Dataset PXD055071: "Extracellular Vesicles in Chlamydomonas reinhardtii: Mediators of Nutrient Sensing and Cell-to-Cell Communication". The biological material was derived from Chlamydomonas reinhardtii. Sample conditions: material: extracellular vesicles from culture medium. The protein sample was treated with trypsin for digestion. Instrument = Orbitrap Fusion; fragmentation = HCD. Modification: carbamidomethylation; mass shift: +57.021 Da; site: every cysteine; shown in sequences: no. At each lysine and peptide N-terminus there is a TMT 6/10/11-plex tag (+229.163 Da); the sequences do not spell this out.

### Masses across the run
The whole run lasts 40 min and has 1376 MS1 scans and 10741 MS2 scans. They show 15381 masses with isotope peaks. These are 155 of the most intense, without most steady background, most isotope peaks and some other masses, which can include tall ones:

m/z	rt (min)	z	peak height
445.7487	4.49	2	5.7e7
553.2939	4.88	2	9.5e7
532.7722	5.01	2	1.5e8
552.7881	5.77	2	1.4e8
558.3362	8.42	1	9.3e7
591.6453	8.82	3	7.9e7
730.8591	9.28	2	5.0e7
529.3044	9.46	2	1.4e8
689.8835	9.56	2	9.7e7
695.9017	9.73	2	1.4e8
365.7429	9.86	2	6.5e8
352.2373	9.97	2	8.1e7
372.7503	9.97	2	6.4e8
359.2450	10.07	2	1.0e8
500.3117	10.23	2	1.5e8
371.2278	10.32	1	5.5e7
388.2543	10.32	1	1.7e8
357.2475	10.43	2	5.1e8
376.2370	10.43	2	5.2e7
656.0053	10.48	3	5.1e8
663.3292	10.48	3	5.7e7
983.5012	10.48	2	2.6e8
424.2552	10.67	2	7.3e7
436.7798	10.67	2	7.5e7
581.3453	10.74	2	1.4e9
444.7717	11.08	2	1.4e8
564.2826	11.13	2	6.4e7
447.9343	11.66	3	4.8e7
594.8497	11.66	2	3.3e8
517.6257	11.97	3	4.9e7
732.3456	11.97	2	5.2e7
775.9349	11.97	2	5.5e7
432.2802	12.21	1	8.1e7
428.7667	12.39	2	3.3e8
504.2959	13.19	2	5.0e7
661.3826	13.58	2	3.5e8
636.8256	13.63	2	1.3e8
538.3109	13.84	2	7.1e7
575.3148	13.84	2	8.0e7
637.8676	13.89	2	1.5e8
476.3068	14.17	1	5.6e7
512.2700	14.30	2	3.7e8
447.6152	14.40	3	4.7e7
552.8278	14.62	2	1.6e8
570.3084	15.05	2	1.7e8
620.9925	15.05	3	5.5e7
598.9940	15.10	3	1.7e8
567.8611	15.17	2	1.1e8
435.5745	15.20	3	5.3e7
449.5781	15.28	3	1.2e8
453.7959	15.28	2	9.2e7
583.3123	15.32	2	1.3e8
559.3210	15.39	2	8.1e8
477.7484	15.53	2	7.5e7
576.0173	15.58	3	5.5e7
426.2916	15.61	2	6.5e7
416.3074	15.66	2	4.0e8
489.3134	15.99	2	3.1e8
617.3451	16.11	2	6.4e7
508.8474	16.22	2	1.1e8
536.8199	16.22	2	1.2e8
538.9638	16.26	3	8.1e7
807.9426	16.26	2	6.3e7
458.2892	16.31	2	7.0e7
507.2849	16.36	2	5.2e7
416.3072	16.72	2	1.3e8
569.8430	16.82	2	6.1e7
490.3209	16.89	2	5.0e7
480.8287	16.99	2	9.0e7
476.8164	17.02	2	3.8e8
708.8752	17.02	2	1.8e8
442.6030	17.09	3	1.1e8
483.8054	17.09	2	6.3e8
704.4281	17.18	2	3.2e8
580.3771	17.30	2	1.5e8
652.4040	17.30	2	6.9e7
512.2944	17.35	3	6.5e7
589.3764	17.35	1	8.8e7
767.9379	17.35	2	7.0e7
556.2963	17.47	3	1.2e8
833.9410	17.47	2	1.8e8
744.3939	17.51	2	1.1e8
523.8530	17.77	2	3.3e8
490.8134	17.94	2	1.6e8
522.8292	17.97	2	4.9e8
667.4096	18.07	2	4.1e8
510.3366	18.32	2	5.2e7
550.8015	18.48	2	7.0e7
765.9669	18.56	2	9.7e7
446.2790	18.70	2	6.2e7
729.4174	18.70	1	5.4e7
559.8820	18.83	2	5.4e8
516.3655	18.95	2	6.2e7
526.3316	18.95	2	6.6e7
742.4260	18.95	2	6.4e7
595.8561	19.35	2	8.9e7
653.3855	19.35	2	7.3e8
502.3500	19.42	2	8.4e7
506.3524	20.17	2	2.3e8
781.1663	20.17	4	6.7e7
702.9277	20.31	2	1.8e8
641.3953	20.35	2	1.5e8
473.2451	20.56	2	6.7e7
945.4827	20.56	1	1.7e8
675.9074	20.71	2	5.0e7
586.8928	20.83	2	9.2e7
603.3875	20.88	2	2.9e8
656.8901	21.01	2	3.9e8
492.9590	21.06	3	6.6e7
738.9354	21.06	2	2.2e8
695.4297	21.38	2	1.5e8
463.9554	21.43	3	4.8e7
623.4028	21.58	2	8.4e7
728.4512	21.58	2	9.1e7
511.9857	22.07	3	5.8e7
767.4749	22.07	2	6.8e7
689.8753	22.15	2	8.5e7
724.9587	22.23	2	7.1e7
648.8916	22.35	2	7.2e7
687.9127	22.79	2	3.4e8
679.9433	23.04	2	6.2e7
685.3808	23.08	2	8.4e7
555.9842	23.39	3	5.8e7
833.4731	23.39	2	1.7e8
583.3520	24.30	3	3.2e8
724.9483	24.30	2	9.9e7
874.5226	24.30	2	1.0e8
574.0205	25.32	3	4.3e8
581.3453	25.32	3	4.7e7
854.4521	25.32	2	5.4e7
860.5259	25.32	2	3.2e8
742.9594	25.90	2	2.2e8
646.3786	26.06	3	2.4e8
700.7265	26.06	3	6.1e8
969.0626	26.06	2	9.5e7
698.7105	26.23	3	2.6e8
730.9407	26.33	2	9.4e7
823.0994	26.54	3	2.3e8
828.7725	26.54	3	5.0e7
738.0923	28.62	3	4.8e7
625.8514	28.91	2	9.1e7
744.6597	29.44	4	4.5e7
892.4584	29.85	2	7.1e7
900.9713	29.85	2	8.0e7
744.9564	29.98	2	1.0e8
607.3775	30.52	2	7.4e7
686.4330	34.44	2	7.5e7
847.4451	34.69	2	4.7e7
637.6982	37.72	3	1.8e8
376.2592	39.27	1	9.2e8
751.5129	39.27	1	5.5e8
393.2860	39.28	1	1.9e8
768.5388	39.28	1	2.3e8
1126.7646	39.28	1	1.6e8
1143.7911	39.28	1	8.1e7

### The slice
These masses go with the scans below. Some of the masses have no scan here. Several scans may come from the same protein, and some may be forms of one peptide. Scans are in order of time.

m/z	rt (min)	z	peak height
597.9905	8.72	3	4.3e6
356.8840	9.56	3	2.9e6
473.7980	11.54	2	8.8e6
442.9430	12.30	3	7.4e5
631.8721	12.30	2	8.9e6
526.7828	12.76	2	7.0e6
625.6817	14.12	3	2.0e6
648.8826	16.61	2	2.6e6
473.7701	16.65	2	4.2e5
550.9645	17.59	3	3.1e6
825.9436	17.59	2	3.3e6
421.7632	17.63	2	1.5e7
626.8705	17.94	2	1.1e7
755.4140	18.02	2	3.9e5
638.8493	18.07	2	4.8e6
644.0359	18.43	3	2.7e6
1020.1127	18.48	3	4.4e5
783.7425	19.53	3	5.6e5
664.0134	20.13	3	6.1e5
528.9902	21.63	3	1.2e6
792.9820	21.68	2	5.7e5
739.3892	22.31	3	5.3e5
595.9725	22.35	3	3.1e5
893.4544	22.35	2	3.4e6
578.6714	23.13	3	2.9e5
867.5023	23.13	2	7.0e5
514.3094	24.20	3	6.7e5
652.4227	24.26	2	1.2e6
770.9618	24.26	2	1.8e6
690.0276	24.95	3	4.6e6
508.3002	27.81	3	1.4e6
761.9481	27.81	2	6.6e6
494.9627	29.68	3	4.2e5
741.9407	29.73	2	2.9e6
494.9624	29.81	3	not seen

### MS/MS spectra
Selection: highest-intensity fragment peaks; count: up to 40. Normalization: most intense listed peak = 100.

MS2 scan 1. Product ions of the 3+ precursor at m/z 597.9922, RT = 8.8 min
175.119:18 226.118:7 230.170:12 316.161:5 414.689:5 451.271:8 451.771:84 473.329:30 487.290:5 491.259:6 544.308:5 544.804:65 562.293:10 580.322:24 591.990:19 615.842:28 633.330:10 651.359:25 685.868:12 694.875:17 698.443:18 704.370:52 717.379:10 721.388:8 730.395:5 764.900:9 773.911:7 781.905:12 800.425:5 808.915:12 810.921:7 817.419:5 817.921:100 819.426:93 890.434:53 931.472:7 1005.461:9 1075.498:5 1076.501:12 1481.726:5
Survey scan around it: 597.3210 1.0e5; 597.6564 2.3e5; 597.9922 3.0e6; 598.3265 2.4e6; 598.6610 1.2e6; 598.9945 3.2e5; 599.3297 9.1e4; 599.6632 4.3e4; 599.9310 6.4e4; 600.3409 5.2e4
Explained peaks: 175.12 [y1], 230.17 [intact tag], 316.16 [y3-NH3], 451.77 [b4²⁺], 487.29 [b5²⁺], 491.26 [y5], 544.80 [b6²⁺], 562.29 [y6], 580.32 [b7²⁺], 591.99 [precursor-H2O³⁺], 615.84 [b8²⁺], 633.33 [y7], 651.36 [b9²⁺], 685.87 [b10-H2O²⁺], 694.88 [b10²⁺], 704.37 [y8], 717.38 [y13²⁺], 721.39 [b11-H2O²⁺], 730.40 [b11²⁺], 764.90 [b12-H2O²⁺], 773.91 [b12²⁺], 800.43 [b13-H2O²⁺], 890.43 [y10], 1005.46 [y11], 1076.50 [y12]
Peptide call: EKADADAAASASAR [high, 99%]

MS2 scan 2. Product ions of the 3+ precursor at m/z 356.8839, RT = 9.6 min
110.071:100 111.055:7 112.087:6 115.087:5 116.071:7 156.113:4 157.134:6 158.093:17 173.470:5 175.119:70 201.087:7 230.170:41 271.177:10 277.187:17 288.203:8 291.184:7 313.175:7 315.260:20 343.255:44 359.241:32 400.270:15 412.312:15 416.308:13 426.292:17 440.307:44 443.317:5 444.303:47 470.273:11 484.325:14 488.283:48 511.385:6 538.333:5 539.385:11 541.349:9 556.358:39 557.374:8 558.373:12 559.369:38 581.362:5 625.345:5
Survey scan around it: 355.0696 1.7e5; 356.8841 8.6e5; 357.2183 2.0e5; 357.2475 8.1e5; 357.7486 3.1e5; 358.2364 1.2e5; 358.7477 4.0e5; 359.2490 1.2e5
Explained peaks: 110.07 [Imm-H], 112.09 [Imm-R-NH3], 158.09 [y1-NH3], 175.12 [y1], 201.09 [int. EA], 230.17 [intact tag], 271.18 [y2-NH3], 288.20 [y2], 291.18 [b3²⁺], 313.18 [y5²⁺], 315.26 [a1], 343.26 [b1], 359.24 [y3], 416.31 [a2], 426.29 [b2-H2O], 444.30 [b2], 470.27 [y4-H2O], 488.28 [y4], 581.36 [b3], 625.35 [y5]
Peptide call: LTHEALR [high, 99%]

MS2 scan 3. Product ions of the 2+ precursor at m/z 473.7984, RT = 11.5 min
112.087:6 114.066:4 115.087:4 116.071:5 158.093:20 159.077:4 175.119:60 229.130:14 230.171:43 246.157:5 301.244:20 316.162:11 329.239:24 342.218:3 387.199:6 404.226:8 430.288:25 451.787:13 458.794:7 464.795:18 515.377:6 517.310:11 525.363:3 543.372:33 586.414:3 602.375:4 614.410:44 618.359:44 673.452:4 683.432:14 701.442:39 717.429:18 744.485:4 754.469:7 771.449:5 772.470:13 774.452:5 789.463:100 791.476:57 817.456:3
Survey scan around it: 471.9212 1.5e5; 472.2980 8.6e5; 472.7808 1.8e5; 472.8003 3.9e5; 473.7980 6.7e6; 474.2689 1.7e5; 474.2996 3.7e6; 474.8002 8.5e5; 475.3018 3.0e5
Explained peaks: 112.09 [Imm-R-NH3], 158.09 [y1-NH3], 159.08 [int. AS], 175.12 [y1], 229.13 [y2-NH3], 230.17 [intact tag], 246.16 [y2], 301.24 [a1], 316.16 [y3-NH3], 329.24 [b1], 387.20 [y4-NH3], 404.23 [y4], 430.29 [b2], 464.80 [precursor-H2O²⁺], 515.38 [a3], 517.31 [y5], 525.36 [b3-H2O], 543.37 [b3], 586.41 [a4], 614.41 [b4], 618.36 [y6], 683.43 [b5-H2O], 701.44 [b5], 754.47 [b6-H2O]
Peptide call: VTIASAR [fairly high, 95%]

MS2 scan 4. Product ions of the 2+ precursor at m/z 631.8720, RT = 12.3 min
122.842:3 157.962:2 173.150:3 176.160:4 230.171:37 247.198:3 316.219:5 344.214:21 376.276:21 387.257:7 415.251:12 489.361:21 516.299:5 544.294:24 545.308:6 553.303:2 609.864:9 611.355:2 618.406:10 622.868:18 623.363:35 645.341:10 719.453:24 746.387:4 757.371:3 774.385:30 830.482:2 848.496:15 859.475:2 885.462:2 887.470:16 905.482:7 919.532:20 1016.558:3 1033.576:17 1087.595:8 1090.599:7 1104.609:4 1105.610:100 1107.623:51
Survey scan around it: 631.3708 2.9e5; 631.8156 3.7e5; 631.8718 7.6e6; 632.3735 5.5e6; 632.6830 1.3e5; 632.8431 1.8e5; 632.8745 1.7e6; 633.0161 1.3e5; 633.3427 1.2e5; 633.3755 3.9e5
Explained peaks: 230.17 [intact tag], 316.22 [a1], 344.21 [b1], 376.28 [y1], 387.26 [a2], 415.25 [b2], 489.36 [y2], 516.30 [a3], 544.29 [b3], 618.41 [y3], 622.87 [precursor-H2O²⁺], 623.36 [precursor-NH3²⁺], 645.34 [b4], 719.45 [y4], 746.39 [a5], 774.39 [b5], 830.48 [y5-H2O], 848.50 [y5], 859.48 [a6], 887.47 [b6], 919.53 [y6]
Peptide call: NAETELK [high, 99%]

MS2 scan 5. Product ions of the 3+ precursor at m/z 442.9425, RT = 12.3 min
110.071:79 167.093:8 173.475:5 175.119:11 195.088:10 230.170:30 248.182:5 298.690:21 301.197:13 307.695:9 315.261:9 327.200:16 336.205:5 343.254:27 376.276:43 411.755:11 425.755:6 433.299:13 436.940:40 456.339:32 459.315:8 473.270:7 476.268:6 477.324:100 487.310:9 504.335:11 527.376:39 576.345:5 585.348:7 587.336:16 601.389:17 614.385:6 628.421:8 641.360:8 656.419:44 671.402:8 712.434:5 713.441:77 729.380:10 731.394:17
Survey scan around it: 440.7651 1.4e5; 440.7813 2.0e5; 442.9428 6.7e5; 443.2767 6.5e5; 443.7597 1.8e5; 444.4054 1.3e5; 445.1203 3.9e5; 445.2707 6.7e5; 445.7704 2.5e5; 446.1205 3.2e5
Explained peaks: 110.07 [Imm-H], 167.09 [int. GH-CO], 195.09 [int. GH], 230.17 [intact tag], 298.69 [y3-H2O²⁺], 307.70 [y3²⁺], 315.26 [a1], 327.20 [y4-H2O²⁺], 336.21 [y4²⁺], 343.25 [b1], 376.28 [y1], 425.76 [b6²⁺], 436.94 [precursor-H2O³⁺], 456.34 [b2], 459.32 [y2-H2O], 477.32 [y2], 527.38 [b3], 614.39 [y3], 628.42 [a4], 656.42 [b4], 671.40 [y4], 713.44 [b5]
Peptide call: IIAEGHTK [high, 99%]

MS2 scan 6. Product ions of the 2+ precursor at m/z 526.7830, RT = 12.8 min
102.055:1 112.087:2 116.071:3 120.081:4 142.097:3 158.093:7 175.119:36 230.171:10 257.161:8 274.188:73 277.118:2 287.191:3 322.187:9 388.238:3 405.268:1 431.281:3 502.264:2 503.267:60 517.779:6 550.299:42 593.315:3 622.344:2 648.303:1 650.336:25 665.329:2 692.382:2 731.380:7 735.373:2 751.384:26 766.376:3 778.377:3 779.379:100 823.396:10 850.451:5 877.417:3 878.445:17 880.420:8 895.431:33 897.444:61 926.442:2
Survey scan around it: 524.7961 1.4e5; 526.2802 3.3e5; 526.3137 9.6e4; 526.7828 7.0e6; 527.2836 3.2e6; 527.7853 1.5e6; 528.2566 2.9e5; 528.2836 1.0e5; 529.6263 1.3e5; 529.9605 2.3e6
Explained peaks: 102.06 [Imm-E], 112.09 [Imm-R-NH3], 120.08 [Imm-F], 158.09 [y1-NH3], 175.12 [y1], 230.17 [intact tag], 257.16 [y2-NH3], 274.19 [y2], 277.12 [int. FE], 287.19 [b1], 388.24 [b2], 503.27 [b3], 517.78 [precursor-H2O²⁺], 550.30 [y4], 622.34 [a4], 648.30 [y5-NH3], 650.34 [b4], 665.33 [y5], 751.38 [a5], 766.38 [y6], 779.38 [b5], 850.45 [a6], 878.45 [b6]
Peptide call: GTDFEVR [high, 99%]

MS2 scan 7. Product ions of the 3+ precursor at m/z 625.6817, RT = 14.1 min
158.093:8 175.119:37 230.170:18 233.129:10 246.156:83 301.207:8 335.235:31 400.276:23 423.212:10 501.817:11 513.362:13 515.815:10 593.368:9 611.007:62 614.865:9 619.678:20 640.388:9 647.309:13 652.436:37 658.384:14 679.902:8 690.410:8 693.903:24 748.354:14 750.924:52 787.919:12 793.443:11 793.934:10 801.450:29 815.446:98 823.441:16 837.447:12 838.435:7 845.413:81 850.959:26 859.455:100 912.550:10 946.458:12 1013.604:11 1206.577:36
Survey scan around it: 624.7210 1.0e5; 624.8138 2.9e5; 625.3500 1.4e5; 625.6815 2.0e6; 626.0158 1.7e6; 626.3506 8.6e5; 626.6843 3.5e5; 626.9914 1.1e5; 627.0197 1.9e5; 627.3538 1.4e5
Explained peaks: 158.09 [y1-NH3], 175.12 [y1], 230.17 [intact tag], 246.16 [y2], 301.21 [b1], 335.24 [b4²⁺], 400.28 [b2], 423.21 [y8²⁺], 513.36 [b3], 515.82 [b7²⁺], 614.87 [b9²⁺], 619.68 [precursor-H2O³⁺], 647.31 [y6], 652.44 [b4-NH3], 658.38 [b10²⁺], 693.90 [b11²⁺], 748.35 [y7], 750.92 [b12²⁺], 787.92 [y14²⁺], 815.45 [b13²⁺], 845.41 [y8], 850.96 [b14²⁺], 912.55 [b6-NH3], 946.46 [y9], 1013.60 [b7-NH3], 1206.58 [y11]
Peptide call: AVIRPYTPTSANEAR [high, 99%]

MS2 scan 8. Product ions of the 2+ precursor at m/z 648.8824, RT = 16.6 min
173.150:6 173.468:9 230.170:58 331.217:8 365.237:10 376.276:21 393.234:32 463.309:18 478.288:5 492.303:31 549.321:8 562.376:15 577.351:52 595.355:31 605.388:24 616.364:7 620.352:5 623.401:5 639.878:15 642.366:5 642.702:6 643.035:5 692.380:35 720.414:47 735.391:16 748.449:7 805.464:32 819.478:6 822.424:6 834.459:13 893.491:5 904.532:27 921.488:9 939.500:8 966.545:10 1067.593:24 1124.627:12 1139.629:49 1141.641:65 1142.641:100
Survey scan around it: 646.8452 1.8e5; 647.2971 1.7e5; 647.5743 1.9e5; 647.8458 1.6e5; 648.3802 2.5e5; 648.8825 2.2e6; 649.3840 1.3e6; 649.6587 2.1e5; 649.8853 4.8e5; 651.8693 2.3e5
Explained peaks: 230.17 [intact tag], 331.22 [b1], 376.28 [y1], 478.29 [b2], 549.32 [b3], 562.38 [y3], 620.35 [b4], 639.88 [precursor-H2O²⁺], 735.39 [b5], 748.45 [y5], 819.48 [y6], 822.42 [b6], 893.49 [a7], 921.49 [b7], 966.55 [y7]
Peptide call: TFAADSVK [high, 99%]

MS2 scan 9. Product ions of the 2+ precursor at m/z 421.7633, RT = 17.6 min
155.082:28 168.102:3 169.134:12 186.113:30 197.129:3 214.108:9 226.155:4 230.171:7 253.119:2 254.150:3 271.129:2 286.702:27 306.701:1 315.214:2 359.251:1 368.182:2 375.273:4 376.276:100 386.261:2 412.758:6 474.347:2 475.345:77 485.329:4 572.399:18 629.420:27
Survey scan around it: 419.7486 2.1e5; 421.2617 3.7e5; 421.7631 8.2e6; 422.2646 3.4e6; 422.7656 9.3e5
Explained peaks: nothing assigned
Peptide call: unknown

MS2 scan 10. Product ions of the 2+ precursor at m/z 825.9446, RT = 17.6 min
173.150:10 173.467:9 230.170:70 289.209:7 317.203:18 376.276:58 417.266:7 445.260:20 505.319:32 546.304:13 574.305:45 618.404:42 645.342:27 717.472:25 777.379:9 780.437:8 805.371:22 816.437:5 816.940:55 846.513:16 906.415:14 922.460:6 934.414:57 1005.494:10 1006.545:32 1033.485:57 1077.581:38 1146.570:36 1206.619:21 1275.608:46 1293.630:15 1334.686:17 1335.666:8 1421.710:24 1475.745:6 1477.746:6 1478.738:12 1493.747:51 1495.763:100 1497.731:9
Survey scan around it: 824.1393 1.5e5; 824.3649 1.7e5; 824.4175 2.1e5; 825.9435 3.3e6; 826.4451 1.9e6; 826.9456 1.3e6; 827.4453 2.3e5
Explained peaks: 230.17 [intact tag], 289.21 [a1], 317.20 [b1], 376.28 [y1], 417.27 [a2], 445.26 [b2], 505.32 [y2], 546.30 [a3], 574.31 [b3], 618.40 [y3], 645.34 [b4], 717.47 [y4], 777.38 [a5], 805.37 [b5], 816.94 [precursor-H2O²⁺], 846.51 [y5], 906.42 [a6], 934.41 [b6], 1005.49 [a7], 1006.55 [y6], 1033.49 [b7], 1077.58 [y7], 1146.57 [b8], 1206.62 [y8], 1275.61 [b9], 1334.69 [y9]
Peptide call: SQEACEVLEK [high, 99%]

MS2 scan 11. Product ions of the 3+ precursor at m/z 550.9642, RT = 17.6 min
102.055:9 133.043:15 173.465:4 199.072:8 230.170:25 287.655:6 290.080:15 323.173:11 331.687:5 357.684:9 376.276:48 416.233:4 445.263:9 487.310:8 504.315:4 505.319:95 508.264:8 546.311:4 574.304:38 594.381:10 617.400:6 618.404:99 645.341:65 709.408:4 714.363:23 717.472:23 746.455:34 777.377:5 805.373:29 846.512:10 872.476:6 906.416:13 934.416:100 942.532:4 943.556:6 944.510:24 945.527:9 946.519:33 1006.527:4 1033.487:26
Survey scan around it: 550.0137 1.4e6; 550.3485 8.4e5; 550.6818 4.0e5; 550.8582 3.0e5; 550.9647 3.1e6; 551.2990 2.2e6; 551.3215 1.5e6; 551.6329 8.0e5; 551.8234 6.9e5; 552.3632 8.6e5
The same neutral mass as scan 10, at another charge and at about the same time. Recurring here: scan 10's b5, b6, b7, y1, y2, y3, y4 and y5.
Explained peaks: 102.06 [Imm-E], 133.04 [Imm-C(cam)], 230.17 [intact tag], 290.08 [int. CE], 376.28 [y1], 445.26 [b2], 487.31 [y2-H2O], 505.32 [y2], 546.31 [a3], 574.30 [b3], 618.40 [y3], 645.34 [b4], 717.47 [y4], 777.38 [a5], 805.37 [b5], 846.51 [y5], 906.42 [a6], 934.42 [b6], 1033.49 [b7]
Peptide call: SQEACEVLEK [high, 99%]

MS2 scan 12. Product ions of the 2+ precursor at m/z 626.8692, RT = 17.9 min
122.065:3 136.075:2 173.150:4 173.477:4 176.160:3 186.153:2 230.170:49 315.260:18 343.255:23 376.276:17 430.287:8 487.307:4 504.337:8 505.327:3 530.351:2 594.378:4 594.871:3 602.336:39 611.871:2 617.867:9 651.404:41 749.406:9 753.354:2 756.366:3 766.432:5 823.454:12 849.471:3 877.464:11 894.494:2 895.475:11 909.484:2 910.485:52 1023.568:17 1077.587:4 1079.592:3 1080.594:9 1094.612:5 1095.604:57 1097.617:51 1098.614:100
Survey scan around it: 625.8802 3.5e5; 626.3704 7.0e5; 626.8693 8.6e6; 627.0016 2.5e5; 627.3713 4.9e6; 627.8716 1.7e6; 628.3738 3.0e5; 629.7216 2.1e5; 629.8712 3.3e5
Explained peaks: 230.17 [intact tag], 315.26 [a1], 343.26 [b1], 376.28 [y1], 430.29 [b2], 487.31 [b3], 504.34 [y2], 602.34 [b4], 617.87 [precursor-H2O²⁺], 651.40 [y3], 749.41 [b5], 766.43 [y4], 823.45 [y5], 849.47 [a6], 877.46 [b6], 910.49 [y6]
Peptide call: ISGDFQK [high, 99%]

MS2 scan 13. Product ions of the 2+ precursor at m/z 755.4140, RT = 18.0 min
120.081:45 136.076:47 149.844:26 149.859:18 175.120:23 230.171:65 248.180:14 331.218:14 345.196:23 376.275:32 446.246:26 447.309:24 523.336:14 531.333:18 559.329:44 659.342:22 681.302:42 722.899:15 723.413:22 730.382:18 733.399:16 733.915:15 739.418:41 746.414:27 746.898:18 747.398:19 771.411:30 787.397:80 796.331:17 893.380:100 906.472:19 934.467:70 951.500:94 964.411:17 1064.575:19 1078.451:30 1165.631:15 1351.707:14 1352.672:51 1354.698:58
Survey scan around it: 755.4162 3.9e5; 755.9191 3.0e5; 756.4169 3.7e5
Explained peaks: 136.08 [Imm-Y], 230.17 [intact tag], 345.20 [b1], 376.28 [y1], 446.25 [b2], 447.31 [y2], 531.33 [a3], 559.33 [b3], 739.42 [y4], 746.41 [precursor-H2O²⁺], 746.90 [precursor-NH3²⁺], 747.40 [precursor-NH3²⁺ iso1], 771.41 [b5], 906.47 [a6], 934.47 [b6], 951.50 [y6], 1064.58 [y7], 1165.63 [y8]
Peptide call: DTLPDYEAK [high, 99%]

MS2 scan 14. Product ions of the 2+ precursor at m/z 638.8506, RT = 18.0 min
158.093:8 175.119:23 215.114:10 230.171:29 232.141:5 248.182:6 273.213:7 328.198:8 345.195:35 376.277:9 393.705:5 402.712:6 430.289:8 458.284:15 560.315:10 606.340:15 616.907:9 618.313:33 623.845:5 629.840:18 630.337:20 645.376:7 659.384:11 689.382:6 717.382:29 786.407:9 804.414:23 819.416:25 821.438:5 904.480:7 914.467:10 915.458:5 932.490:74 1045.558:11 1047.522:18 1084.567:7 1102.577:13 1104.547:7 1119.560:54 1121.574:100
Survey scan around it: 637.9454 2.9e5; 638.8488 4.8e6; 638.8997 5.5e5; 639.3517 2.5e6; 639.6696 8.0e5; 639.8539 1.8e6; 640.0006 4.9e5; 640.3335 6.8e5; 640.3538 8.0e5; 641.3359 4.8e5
Explained peaks: 158.09 [y1-NH3], 175.12 [y1], 215.11 [y2-NH3], 230.17 [intact tag], 232.14 [y2], 328.20 [y3-NH3], 345.20 [b1], 430.29 [a2], 458.28 [b2], 560.32 [y5], 618.31 [b3], 629.84 [precursor-H2O²⁺], 630.34 [precursor-NH3²⁺], 659.38 [y6], 689.38 [a4], 717.38 [b4], 786.41 [b5-H2O], 804.41 [b5], 819.42 [y7], 914.47 [b6-H2O], 932.49 [y8], 1045.56 [b7], 1084.57 [b8-H2O], 1102.58 [b8]
Peptide call: DICVSQLGR [high, 99%]

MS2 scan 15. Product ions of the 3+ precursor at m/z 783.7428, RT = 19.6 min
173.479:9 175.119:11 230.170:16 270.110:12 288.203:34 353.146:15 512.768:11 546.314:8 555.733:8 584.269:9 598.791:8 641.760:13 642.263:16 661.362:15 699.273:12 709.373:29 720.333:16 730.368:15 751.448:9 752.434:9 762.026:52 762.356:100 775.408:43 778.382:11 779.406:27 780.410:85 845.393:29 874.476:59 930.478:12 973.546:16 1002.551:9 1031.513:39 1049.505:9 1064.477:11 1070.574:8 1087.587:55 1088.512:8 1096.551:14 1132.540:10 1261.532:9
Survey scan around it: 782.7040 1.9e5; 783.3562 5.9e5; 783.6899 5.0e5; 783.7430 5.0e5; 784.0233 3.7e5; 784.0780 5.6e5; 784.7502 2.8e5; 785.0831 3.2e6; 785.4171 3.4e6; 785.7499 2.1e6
Explained peaks: 175.12 [y1], 230.17 [intact tag], 288.20 [y2], 930.48 [b12²⁺], 1031.51 [b14²⁺], 1096.55 [b8-NH3]
Peptide call: EILQAEAENCKDSDLR [very low, 35%]

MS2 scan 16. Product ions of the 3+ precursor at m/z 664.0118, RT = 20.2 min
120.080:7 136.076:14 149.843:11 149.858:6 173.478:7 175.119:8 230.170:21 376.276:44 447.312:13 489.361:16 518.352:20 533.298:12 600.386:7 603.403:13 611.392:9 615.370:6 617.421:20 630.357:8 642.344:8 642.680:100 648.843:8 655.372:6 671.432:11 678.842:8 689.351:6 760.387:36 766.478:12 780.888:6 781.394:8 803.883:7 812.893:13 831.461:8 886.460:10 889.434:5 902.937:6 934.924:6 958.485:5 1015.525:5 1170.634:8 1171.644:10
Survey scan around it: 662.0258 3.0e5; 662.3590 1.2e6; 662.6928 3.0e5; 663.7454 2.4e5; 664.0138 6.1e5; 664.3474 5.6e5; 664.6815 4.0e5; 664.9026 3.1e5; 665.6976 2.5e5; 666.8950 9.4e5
Explained peaks: 175.12 [y1], 230.17 [intact tag], 533.30 [b2], 630.36 [y6], 642.68 [precursor-CH4SO³⁺]
Peptide call: M[+15.9949]REEGEAGAALLAEAAR [very low, 35%]

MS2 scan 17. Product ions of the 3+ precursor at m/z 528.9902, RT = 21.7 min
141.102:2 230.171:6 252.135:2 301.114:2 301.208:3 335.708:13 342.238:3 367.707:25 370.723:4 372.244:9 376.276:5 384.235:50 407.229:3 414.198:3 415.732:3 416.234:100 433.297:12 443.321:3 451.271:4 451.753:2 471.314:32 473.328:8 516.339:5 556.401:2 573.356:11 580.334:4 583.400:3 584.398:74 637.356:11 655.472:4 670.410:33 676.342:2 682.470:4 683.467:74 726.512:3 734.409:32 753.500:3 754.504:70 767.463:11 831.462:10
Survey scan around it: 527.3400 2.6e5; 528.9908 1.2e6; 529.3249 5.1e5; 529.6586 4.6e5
Explained peaks: 230.17 [intact tag], 252.14 [int. PPG], 301.21 [b1], 335.71 [y5-CH4SO²⁺], 367.71 [y5²⁺], 372.24 [b2], 376.28 [y1], 384.24 [y6-CH4SO²⁺], 416.23 [y6²⁺], 433.30 [y2], 443.32 [a3], 451.75 [y7²⁺], 471.31 [b3], 516.34 [y3-CH4SO], 556.40 [a4], 573.36 [y4-CH4SO], 580.33 [y3], 584.40 [b4], 637.36 [y4], 655.47 [a5], 670.41 [y5-CH4SO], 683.47 [b5], 726.51 [a6], 734.41 [y5], 754.50 [b6], 767.46 [y6-CH4SO], 831.46 [y6]
Peptide call: AAVLVAPPGM[+15.9949]GK [high, 99%]

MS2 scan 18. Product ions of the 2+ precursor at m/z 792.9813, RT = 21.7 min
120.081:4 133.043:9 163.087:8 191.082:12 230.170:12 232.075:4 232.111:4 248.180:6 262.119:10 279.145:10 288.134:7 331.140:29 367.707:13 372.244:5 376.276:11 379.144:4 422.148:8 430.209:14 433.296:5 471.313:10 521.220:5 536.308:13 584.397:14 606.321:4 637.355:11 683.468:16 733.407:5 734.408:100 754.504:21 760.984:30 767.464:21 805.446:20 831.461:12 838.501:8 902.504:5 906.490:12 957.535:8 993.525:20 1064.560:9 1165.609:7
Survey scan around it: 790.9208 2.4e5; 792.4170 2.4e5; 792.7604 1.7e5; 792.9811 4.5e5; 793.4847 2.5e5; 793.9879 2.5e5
The same neutral mass as scan 17, at another charge and at about the same time. The peaks in common include scan 17's b4, b5, b6, y1, y2, y4, y5 and y6.
Explained peaks: 230.17 [intact tag], 372.24 [b2], 376.28 [y1], 433.30 [y2], 471.31 [b3], 584.40 [b4], 637.36 [y4], 683.47 [b5], 734.41 [y5], 754.50 [b6], 760.98 [precursor-CH4SO²⁺], 767.46 [y6-CH4SO], 831.46 [y6], 838.50 [y7-CH4SO], 902.50 [y7]
Peptide call: AAVLVAPPGM[+15.9949]GK [high, 99%]

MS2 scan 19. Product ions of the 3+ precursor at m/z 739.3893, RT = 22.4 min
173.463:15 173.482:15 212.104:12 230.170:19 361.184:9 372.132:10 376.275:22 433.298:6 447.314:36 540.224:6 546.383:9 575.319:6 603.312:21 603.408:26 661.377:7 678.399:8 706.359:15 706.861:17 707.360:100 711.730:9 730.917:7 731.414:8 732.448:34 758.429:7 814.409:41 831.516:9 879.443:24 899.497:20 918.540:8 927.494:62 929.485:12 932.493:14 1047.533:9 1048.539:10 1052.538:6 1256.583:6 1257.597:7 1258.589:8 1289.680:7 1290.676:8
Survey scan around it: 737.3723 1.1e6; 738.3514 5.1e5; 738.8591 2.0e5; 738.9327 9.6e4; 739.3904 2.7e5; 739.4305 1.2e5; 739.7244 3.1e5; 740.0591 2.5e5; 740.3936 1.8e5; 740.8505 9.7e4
Explained peaks: 212.10 [int. PN], 230.17 [intact tag], 372.13 [int. PNC], 376.28 [y1], 447.31 [y2], 546.38 [y3], 575.32 [a3], 603.31 [b3], 603.41 [y4], 732.45 [y5], 814.41 [b5], 831.52 [y6], 899.50 [a6], 918.54 [y7], 927.49 [b6], 1289.68 [y10], 1290.68 [y10 iso1]
Peptide call: QNMPNIPNCSVEGVAK [high, 99%]

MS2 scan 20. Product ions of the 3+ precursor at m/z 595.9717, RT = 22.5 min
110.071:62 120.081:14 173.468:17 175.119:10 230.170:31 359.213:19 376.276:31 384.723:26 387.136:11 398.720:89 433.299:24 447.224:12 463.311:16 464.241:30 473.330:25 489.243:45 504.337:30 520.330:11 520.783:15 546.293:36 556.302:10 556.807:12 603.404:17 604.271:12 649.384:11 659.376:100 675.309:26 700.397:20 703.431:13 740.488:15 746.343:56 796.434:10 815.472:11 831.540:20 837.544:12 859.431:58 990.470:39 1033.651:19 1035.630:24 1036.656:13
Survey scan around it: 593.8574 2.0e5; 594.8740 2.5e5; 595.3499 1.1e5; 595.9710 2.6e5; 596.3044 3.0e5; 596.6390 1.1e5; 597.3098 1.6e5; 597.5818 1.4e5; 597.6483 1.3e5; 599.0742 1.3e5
Explained peaks: 110.07 [Imm-H], 175.12 [y1], 230.17 [intact tag], 398.72 [b5²⁺], 447.22 [b2], 464.24 [b6²⁺], 489.24 [y5], 520.78 [b7²⁺], 546.29 [b3], 556.30 [b8²⁺], 556.81 [b8²⁺ iso1], 604.27 [y6], 659.38 [b4], 675.31 [y7], 746.34 [y8], 796.43 [b5], 859.43 [y9], 990.47 [y10]
Peptide call: GCVLHMLAADGGAER [high, 99%]

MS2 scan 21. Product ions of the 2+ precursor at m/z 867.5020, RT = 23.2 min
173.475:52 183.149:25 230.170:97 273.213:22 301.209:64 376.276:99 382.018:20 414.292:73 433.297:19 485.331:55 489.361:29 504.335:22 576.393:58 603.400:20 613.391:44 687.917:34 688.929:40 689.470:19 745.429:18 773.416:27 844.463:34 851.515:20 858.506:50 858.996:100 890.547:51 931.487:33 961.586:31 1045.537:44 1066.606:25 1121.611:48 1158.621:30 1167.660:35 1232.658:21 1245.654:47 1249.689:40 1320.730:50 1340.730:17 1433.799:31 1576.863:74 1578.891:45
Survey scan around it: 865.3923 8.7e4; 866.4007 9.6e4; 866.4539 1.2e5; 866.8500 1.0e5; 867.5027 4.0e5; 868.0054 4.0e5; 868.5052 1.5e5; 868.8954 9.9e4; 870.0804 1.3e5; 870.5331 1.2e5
Explained peaks: 230.17 [intact tag], 273.21 [a1], 301.21 [b1], 376.28 [y1], 414.29 [b2], 485.33 [b3], 489.36 [y2], 576.39 [y3], 613.39 [b4], 689.47 [y4], 745.43 [a5], 773.42 [b5], 844.46 [b6], 858.51 [precursor-H2O²⁺], 859.00 [precursor-NH3²⁺], 890.55 [y6], 931.49 [b7], 961.59 [y7], 1045.54 [b8], 1121.61 [y8], 1158.62 [b9], 1232.66 [y9-NH3], 1245.65 [b10], 1249.69 [y9], 1320.73 [y10], 1340.73 [b11-H2O], 1433.80 [y11]
Peptide call: ALAQCASNLSIK [high, 99%]

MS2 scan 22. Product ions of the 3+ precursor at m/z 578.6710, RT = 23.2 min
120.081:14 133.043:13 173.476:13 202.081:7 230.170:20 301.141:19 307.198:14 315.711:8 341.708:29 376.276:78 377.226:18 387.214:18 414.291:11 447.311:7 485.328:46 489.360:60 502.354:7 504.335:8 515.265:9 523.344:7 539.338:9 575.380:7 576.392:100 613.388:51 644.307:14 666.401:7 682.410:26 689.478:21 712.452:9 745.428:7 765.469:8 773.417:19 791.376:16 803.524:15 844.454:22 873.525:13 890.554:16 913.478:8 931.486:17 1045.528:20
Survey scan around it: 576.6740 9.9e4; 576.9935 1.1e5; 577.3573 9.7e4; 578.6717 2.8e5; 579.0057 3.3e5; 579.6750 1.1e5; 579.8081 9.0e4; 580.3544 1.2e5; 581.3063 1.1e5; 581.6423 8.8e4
The same neutral mass as scan 21, at another charge and at about the same time. Recurring here: scan 21's b6, b7, b8, y1, y2, y3, y4 and y6.
Explained peaks: 133.04 [Imm-C(cam)], 202.08 [int. SN], 230.17 [intact tag], 376.28 [y1], 414.29 [b2], 485.33 [b3], 489.36 [y2], 576.39 [y3], 613.39 [b4], 689.48 [y4], 745.43 [a5], 773.42 [b5], 803.52 [y5], 844.45 [b6], 873.53 [y6-NH3], 890.55 [y6], 913.48 [b7-H2O], 931.49 [b7], 1045.53 [b8]
Peptide call: ALAQCASNLSIK [high, 99%]

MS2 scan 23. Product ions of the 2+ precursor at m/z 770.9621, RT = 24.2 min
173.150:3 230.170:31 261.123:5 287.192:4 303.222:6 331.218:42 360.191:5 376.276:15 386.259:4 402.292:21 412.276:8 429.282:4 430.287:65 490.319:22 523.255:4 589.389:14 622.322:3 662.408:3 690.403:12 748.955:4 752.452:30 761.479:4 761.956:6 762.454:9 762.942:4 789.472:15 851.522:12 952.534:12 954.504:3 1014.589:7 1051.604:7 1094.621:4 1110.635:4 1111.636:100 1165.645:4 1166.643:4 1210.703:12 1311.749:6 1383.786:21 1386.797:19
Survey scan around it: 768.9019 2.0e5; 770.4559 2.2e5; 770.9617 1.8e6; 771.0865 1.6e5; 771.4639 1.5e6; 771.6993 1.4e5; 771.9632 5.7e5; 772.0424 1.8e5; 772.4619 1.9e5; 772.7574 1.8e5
Explained peaks: 230.17 [intact tag], 261.12 [int. PY], 303.22 [a1], 331.22 [b1], 360.19 [int. VPY], 376.28 [y1], 402.29 [a2], 412.28 [b2-H2O], 430.29 [b2], 490.32 [y2], 523.26 [int. PYVY], 589.39 [y3], 622.32 [int. PYVYV], 662.41 [a4], 690.40 [b4], 752.45 [y4], 761.48 [a5], 761.96 [precursor-H2O²⁺], 762.45 [precursor-NH3²⁺], 789.47 [b5], 851.52 [y5], 952.53 [b6], 1014.59 [y6], 1051.60 [b7], 1111.64 [y7], 1165.65 [b8], 1166.64 [b8 iso1], 1210.70 [y8]
Peptide call: TVPYVYVNK [high, 99%]

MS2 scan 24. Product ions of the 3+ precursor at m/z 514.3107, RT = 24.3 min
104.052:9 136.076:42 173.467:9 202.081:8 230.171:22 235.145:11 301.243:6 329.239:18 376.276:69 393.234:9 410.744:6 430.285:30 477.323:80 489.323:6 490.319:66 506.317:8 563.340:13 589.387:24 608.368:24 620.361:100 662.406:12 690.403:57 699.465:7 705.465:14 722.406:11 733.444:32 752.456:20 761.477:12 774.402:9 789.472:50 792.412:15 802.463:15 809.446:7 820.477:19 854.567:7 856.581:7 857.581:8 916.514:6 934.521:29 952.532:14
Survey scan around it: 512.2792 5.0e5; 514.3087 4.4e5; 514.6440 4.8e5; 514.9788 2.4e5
Same neutral mass as scan 23, at another charge and at about the same time. Shared peaks include scan 23's b2, b4, b5, b6, y1, y2, y3 and y4.
Explained peaks: 136.08 [Imm-Y], 230.17 [intact tag], 376.28 [y1], 430.29 [b2], 490.32 [y2], 589.39 [y3], 662.41 [a4], 690.40 [b4], 752.46 [y4], 761.48 [a5], 789.47 [b5], 934.52 [b6-H2O], 952.53 [b6]
Peptide call: TVPYVYVNK [high, 98%]

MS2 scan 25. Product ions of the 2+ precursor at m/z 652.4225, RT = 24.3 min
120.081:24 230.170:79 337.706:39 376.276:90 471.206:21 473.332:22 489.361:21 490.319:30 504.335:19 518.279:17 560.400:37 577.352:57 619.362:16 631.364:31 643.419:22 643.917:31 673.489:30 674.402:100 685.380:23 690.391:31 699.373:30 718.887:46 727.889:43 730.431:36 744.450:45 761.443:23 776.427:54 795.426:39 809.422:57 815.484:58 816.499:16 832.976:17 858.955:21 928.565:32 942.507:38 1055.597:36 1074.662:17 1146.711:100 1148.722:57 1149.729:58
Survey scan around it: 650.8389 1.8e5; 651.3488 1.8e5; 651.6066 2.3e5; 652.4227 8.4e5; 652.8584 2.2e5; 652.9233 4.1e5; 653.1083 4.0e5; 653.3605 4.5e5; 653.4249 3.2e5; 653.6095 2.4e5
Explained peaks: 230.17 [intact tag], 376.28 [y1], 489.36 [y2], 518.28 [b3], 560.40 [y3], 631.36 [b4], 643.42 [precursor-H2O²⁺], 643.92 [precursor-NH3²⁺], 673.49 [y4], 744.45 [b5], 815.48 [b6], 928.57 [b7]
Peptide call: SNSLLAIK [high, 99%]

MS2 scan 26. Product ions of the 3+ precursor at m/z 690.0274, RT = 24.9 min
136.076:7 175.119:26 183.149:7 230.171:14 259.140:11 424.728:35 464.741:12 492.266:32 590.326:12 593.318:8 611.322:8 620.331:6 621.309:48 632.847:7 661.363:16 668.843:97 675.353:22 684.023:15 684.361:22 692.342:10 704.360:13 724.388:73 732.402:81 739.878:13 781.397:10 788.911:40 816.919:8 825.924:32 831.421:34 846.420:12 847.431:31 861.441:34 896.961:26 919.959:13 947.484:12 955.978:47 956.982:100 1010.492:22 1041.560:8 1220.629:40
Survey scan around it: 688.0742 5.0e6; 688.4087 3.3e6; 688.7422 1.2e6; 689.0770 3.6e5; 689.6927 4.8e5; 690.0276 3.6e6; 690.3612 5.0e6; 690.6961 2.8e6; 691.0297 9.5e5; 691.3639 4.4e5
Explained peaks: 136.08 [Imm-Y], 175.12 [y1], 230.17 [intact tag], 259.14 [y2-NH3], 424.73 [b5²⁺], 464.74 [b6-NH3²⁺], 492.27 [b2], 590.33 [y6], 593.32 [a3], 611.32 [b8²⁺], 621.31 [b3], 661.36 [y7], 668.84 [b9²⁺], 684.02 [precursor-H2O³⁺], 684.36 [precursor-H2O³⁺ iso1], 692.34 [b4], 704.36 [b10²⁺], 724.39 [y14²⁺], 732.40 [y8], 739.88 [b11²⁺], 781.40 [b12-H2O²⁺], 788.91 [y15²⁺], 816.92 [b13-H2O²⁺], 825.92 [b13²⁺], 831.42 [b5-NH3], 846.42 [y16²⁺], 847.43 [y9], 861.44 [b14²⁺], 896.96 [b15²⁺], 947.48 [b16²⁺], 1010.49 [y10], 1041.56 [b7-NH3], 1220.63 [y12]
Peptide call: FDEARPLYDAATAAATR [high, 99%]

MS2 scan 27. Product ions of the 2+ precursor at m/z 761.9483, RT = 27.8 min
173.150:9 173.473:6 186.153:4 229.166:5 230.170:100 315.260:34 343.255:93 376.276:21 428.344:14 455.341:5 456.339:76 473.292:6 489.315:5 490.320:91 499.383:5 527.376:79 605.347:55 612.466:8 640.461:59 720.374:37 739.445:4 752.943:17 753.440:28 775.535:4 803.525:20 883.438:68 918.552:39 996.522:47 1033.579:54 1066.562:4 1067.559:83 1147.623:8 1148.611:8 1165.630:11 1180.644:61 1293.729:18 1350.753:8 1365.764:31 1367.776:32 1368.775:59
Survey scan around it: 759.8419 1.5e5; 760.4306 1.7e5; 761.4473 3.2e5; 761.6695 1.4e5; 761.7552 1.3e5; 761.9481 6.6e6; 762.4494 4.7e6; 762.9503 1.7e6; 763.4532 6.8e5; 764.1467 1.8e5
Explained peaks: 230.17 [intact tag], 315.26 [a1], 343.26 [b1], 376.28 [y1], 428.34 [a2], 456.34 [b2], 473.29 [y2-NH3], 490.32 [y2], 499.38 [a3], 527.38 [b3], 605.35 [y3], 612.47 [a4], 640.46 [b4], 720.37 [y4], 752.94 [precursor-H2O²⁺], 753.44 [precursor-NH3²⁺], 775.54 [a5], 803.53 [b5], 883.44 [y5], 918.55 [b6], 996.52 [y6], 1033.58 [b7], 1067.56 [y7], 1147.62 [b8], 1180.64 [y8]
Peptide call: LIALYDDNK [high, 99%]

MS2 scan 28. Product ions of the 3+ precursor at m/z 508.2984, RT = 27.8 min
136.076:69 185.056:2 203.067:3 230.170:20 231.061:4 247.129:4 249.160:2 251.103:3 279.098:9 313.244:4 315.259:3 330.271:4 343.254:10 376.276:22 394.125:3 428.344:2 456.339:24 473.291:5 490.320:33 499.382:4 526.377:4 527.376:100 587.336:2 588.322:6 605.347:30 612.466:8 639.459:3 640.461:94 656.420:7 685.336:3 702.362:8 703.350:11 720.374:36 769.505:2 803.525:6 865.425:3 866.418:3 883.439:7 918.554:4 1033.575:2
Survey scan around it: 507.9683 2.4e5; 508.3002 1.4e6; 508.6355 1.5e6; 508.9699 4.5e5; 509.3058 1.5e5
The same neutral mass as scan 27, at another charge and at about the same time. Shared peaks include scan 27's b5, b6, b7, y1, y2, y3, y4 and y5.
Explained peaks: 136.08 [Imm-Y], 203.07 [int. DD-CO], 230.17 [intact tag], 231.06 [int. DD], 251.10 [int. YD-CO], 279.10 [int. YD], 315.26 [a1], 343.25 [b1], 376.28 [y1], 394.13 [int. YDD], 428.34 [a2], 456.34 [b2], 473.29 [y2-NH3], 490.32 [y2], 499.38 [a3], 527.38 [b3], 587.34 [y3-H2O], 588.32 [y3-NH3], 605.35 [y3], 612.47 [a4], 640.46 [b4], 702.36 [y4-H2O], 703.35 [y4-NH3], 720.37 [y4], 803.53 [b5], 865.43 [y5-H2O], 866.42 [y5-NH3], 883.44 [y5], 918.55 [b6], 1033.58 [b7]
Peptide call: LIALYDDNK [fairly high, 90%]

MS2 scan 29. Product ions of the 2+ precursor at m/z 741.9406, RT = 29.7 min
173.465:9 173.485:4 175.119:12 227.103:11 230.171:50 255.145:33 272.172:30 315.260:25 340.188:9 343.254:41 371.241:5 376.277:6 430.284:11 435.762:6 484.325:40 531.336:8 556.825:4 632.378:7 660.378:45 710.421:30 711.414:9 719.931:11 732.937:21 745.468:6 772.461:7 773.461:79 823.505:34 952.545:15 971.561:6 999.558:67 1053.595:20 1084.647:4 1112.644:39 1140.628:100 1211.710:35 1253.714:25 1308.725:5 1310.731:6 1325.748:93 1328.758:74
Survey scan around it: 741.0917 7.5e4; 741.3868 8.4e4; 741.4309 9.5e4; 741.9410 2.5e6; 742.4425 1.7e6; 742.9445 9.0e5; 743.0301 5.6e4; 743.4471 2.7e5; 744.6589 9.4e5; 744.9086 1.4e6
Explained peaks: 175.12 [y1], 227.10 [int. PE], 230.17 [intact tag], 255.15 [y2-NH3], 272.17 [y2], 315.26 [a1], 340.19 [int. ELP], 343.25 [b1], 371.24 [y3], 430.28 [b2], 484.33 [y4], 531.34 [b3], 632.38 [a4], 660.38 [b4], 710.42 [y6], 732.94 [precursor-H2O²⁺], 745.47 [a5], 773.46 [b5], 823.51 [y7], 952.55 [y8], 971.56 [a7], 999.56 [b7], 1053.60 [y9], 1084.65 [a8], 1112.64 [b8], 1140.63 [y10], 1211.71 [b9]
Peptide call: ISTELPELVPR [high, 99%]

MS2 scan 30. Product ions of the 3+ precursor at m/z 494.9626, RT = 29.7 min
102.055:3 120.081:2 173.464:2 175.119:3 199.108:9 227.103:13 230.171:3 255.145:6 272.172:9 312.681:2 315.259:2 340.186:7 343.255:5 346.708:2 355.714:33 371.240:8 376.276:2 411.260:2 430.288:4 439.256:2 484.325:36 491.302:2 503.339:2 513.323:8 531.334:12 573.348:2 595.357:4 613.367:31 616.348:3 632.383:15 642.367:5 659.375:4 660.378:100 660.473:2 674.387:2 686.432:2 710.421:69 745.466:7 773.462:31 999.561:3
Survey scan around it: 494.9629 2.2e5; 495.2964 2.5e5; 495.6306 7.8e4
The same neutral mass as scan 29, in a different charge state and at about the same time. Shared peaks include scan 29's b4, b5, b7, y1, y2, y3, y4 and y6.
Explained peaks: 102.06 [Imm-E], 175.12 [y1], 199.11 [int. PE-CO], 227.10 [int. PE], 230.17 [intact tag], 255.15 [y2-NH3], 272.17 [y2], 315.26 [a1], 340.19 [int. ELP], 343.26 [b1], 346.71 [y6-H2O²⁺], 355.71 [y6²⁺], 371.24 [y3], 430.29 [b2], 439.26 [int. PELV], 484.33 [y4], 503.34 [a3], 513.32 [b3-H2O], 531.33 [b3], 595.36 [y5-H2O], 613.37 [y5], 632.38 [a4], 642.37 [b4-H2O], 660.38 [b4], 710.42 [y6], 745.47 [a5], 773.46 [b5], 999.56 [b7]
Peptide call: ISTELPELVPR [high, 99%]

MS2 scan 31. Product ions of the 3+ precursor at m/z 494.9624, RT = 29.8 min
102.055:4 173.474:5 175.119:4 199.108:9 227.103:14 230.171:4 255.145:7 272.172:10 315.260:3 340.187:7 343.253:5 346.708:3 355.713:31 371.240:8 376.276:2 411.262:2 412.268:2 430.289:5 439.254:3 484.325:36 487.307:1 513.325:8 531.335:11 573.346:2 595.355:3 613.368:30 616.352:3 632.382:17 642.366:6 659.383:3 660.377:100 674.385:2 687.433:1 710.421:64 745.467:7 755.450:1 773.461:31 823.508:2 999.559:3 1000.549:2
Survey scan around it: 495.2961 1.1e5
Same precursor as scan 30 and at about the same time. Shared peaks include scan 30's b7, y1, y2, y3, y4, y5, y6 and y6²⁺.
Explained peaks: 102.06 [Imm-E], 175.12 [y1], 199.11 [int. PE-CO], 227.10 [int. PE], 230.17 [intact tag], 255.15 [y2-NH3], 272.17 [y2], 315.26 [a1], 340.19 [int. ELP], 343.25 [b1], 346.71 [y6-H2O²⁺], 355.71 [y6²⁺], 371.24 [y3], 430.29 [b2], 439.25 [int. PELV], 484.33 [y4], 513.33 [b3-H2O], 531.34 [b3], 595.36 [y5-H2O], 613.37 [y5], 632.38 [a4], 642.37 [b4-H2O], 660.38 [b4], 710.42 [y6], 745.47 [a5], 755.45 [b5-H2O], 773.46 [b5], 823.51 [y7], 999.56 [b7]
Peptide call: ISTELPELVPR [high, 99%]

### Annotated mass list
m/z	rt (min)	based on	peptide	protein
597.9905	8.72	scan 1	EKADADAAASASAR	Uncharacterized protein (A0A2K3CNA5)
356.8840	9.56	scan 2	LTHEALR	Uncharacterized protein (A8HU96)
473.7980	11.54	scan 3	VTIASAR	Uncharacterized protein (A0A2K3CNA5)
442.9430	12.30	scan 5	IIAEGHTK	Ppc2
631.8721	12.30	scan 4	NAETELK	Uncharacterized protein (A0A2K3CNA5)
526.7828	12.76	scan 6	GTDFEVR	AAA+ ATPase domain-containing protein (A0A2K3CS49)
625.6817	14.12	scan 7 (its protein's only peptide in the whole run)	AVIRPYTPTSANEAR	FAD-binding FR-type domain-containing protein (A0A2K3D8R9) (rests on one peptide)
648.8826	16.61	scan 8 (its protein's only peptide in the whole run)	TFAADSVK	Uncharacterized protein (A0A2K3CPH0) (rests on one peptide)
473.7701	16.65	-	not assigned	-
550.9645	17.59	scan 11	SQEACEVLEK	AAA+ ATPase domain-containing protein (A0A2K3CS49)
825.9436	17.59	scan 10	SQEACEVLEK	AAA+ ATPase domain-containing protein (A0A2K3CS49)
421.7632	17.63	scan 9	not assigned	-
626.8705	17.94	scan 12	ISGDFQK	transketolase (A8IAN1)
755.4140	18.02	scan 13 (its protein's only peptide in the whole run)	DTLPDYEAK	Acireductone dioxygenase (A8IY04) (rests on one peptide)
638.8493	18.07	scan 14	DICVSQLGR	AAA+ ATPase domain-containing protein (A0A2K3CS49)
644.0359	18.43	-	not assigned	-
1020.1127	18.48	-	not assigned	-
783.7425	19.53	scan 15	EILQAEAENCKDSDLR (only a guess)	Uncharacterized protein (A0A2K3CS00), if the peptide is right
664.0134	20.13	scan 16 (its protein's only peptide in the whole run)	M[+15.9949]REEGEAGAALLAEAAR (only a guess)	Uncharacterized protein (A0A2K3DGQ3), if the peptide is right (rests on one peptide)
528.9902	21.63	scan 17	AAVLVAPPGM[+15.9949]GK	AAA+ ATPase domain-containing protein (A0A2K3CS49)
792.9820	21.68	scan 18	AAVLVAPPGM[+15.9949]GK	AAA+ ATPase domain-containing protein (A0A2K3CS49)
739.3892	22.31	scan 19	QNMPNIPNCSVEGVAK	transketolase (A8IAN1)
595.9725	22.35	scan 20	GCVLHMLAADGGAER	AAA+ ATPase domain-containing protein (A0A2K3CS49)
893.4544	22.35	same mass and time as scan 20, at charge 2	GCVLHMLAADGGAER	AAA+ ATPase domain-containing protein (A0A2K3CS49)
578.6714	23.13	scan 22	ALAQCASNLSIK	Ppc2
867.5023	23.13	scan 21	ALAQCASNLSIK	Ppc2
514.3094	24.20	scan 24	TVPYVYVNK	Uncharacterized protein (A8HU96)
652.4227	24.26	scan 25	SNSLLAIK	Uncharacterized protein (A0A2K3CS00)
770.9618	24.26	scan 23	TVPYVYVNK	Uncharacterized protein (A8HU96)
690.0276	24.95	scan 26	FDEARPLYDAATAAATR	AAA+ ATPase domain-containing protein (A0A2K3CS49)
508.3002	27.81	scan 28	LIALYDDNK	transketolase (A8IAN1)
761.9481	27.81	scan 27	LIALYDDNK	transketolase (A8IAN1)
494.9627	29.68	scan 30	ISTELPELVPR	Uncharacterized protein (A8HU96)
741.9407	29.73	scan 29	ISTELPELVPR	Uncharacterized protein (A8HU96)
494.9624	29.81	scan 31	ISTELPELVPR	Uncharacterized protein (A8HU96)

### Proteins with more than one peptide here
- Scans 1, 3 and 4: 3 peptides of Uncharacterized protein (CHLRE_21g752647v5, A0A2K3CNA5). These scans cover residues 13-40 of its 180 residues.
- Scans 2, 23, 24, 29, 30 and 31: 3 peptides of Uncharacterized protein (CHLRE_13g584200v5, A8HU96). These scans cover residues 95-103, 726-732 and 920-930 of its 940 residues.
- Scans 5, 21 and 22: 2 peptides of Phosphoenolpyruvate carboxylase 2 (Ppc2, Q6R2V6). These scans cover residues 50-61 and 324-331 of its 1221 residues.
- Scans 6, 10, 11, 14, 17, 18, 20 and 26: 6 peptides of AAA+ ATPase domain-containing protein (CHLRE_17g747247v5, A0A2K3CS49). These scans cover residues 182-188, 310-324, 606-617, 1221-1237, 1655-1663 and 1771-1780 of its 1846 residues.
- Scans 12, 19, 27 and 28: 3 peptides of transketolase (CHLRE_02g080200v5, A8IAN1). These scans cover residues 231-239, 443-449 and 574-589 of its 718 residues.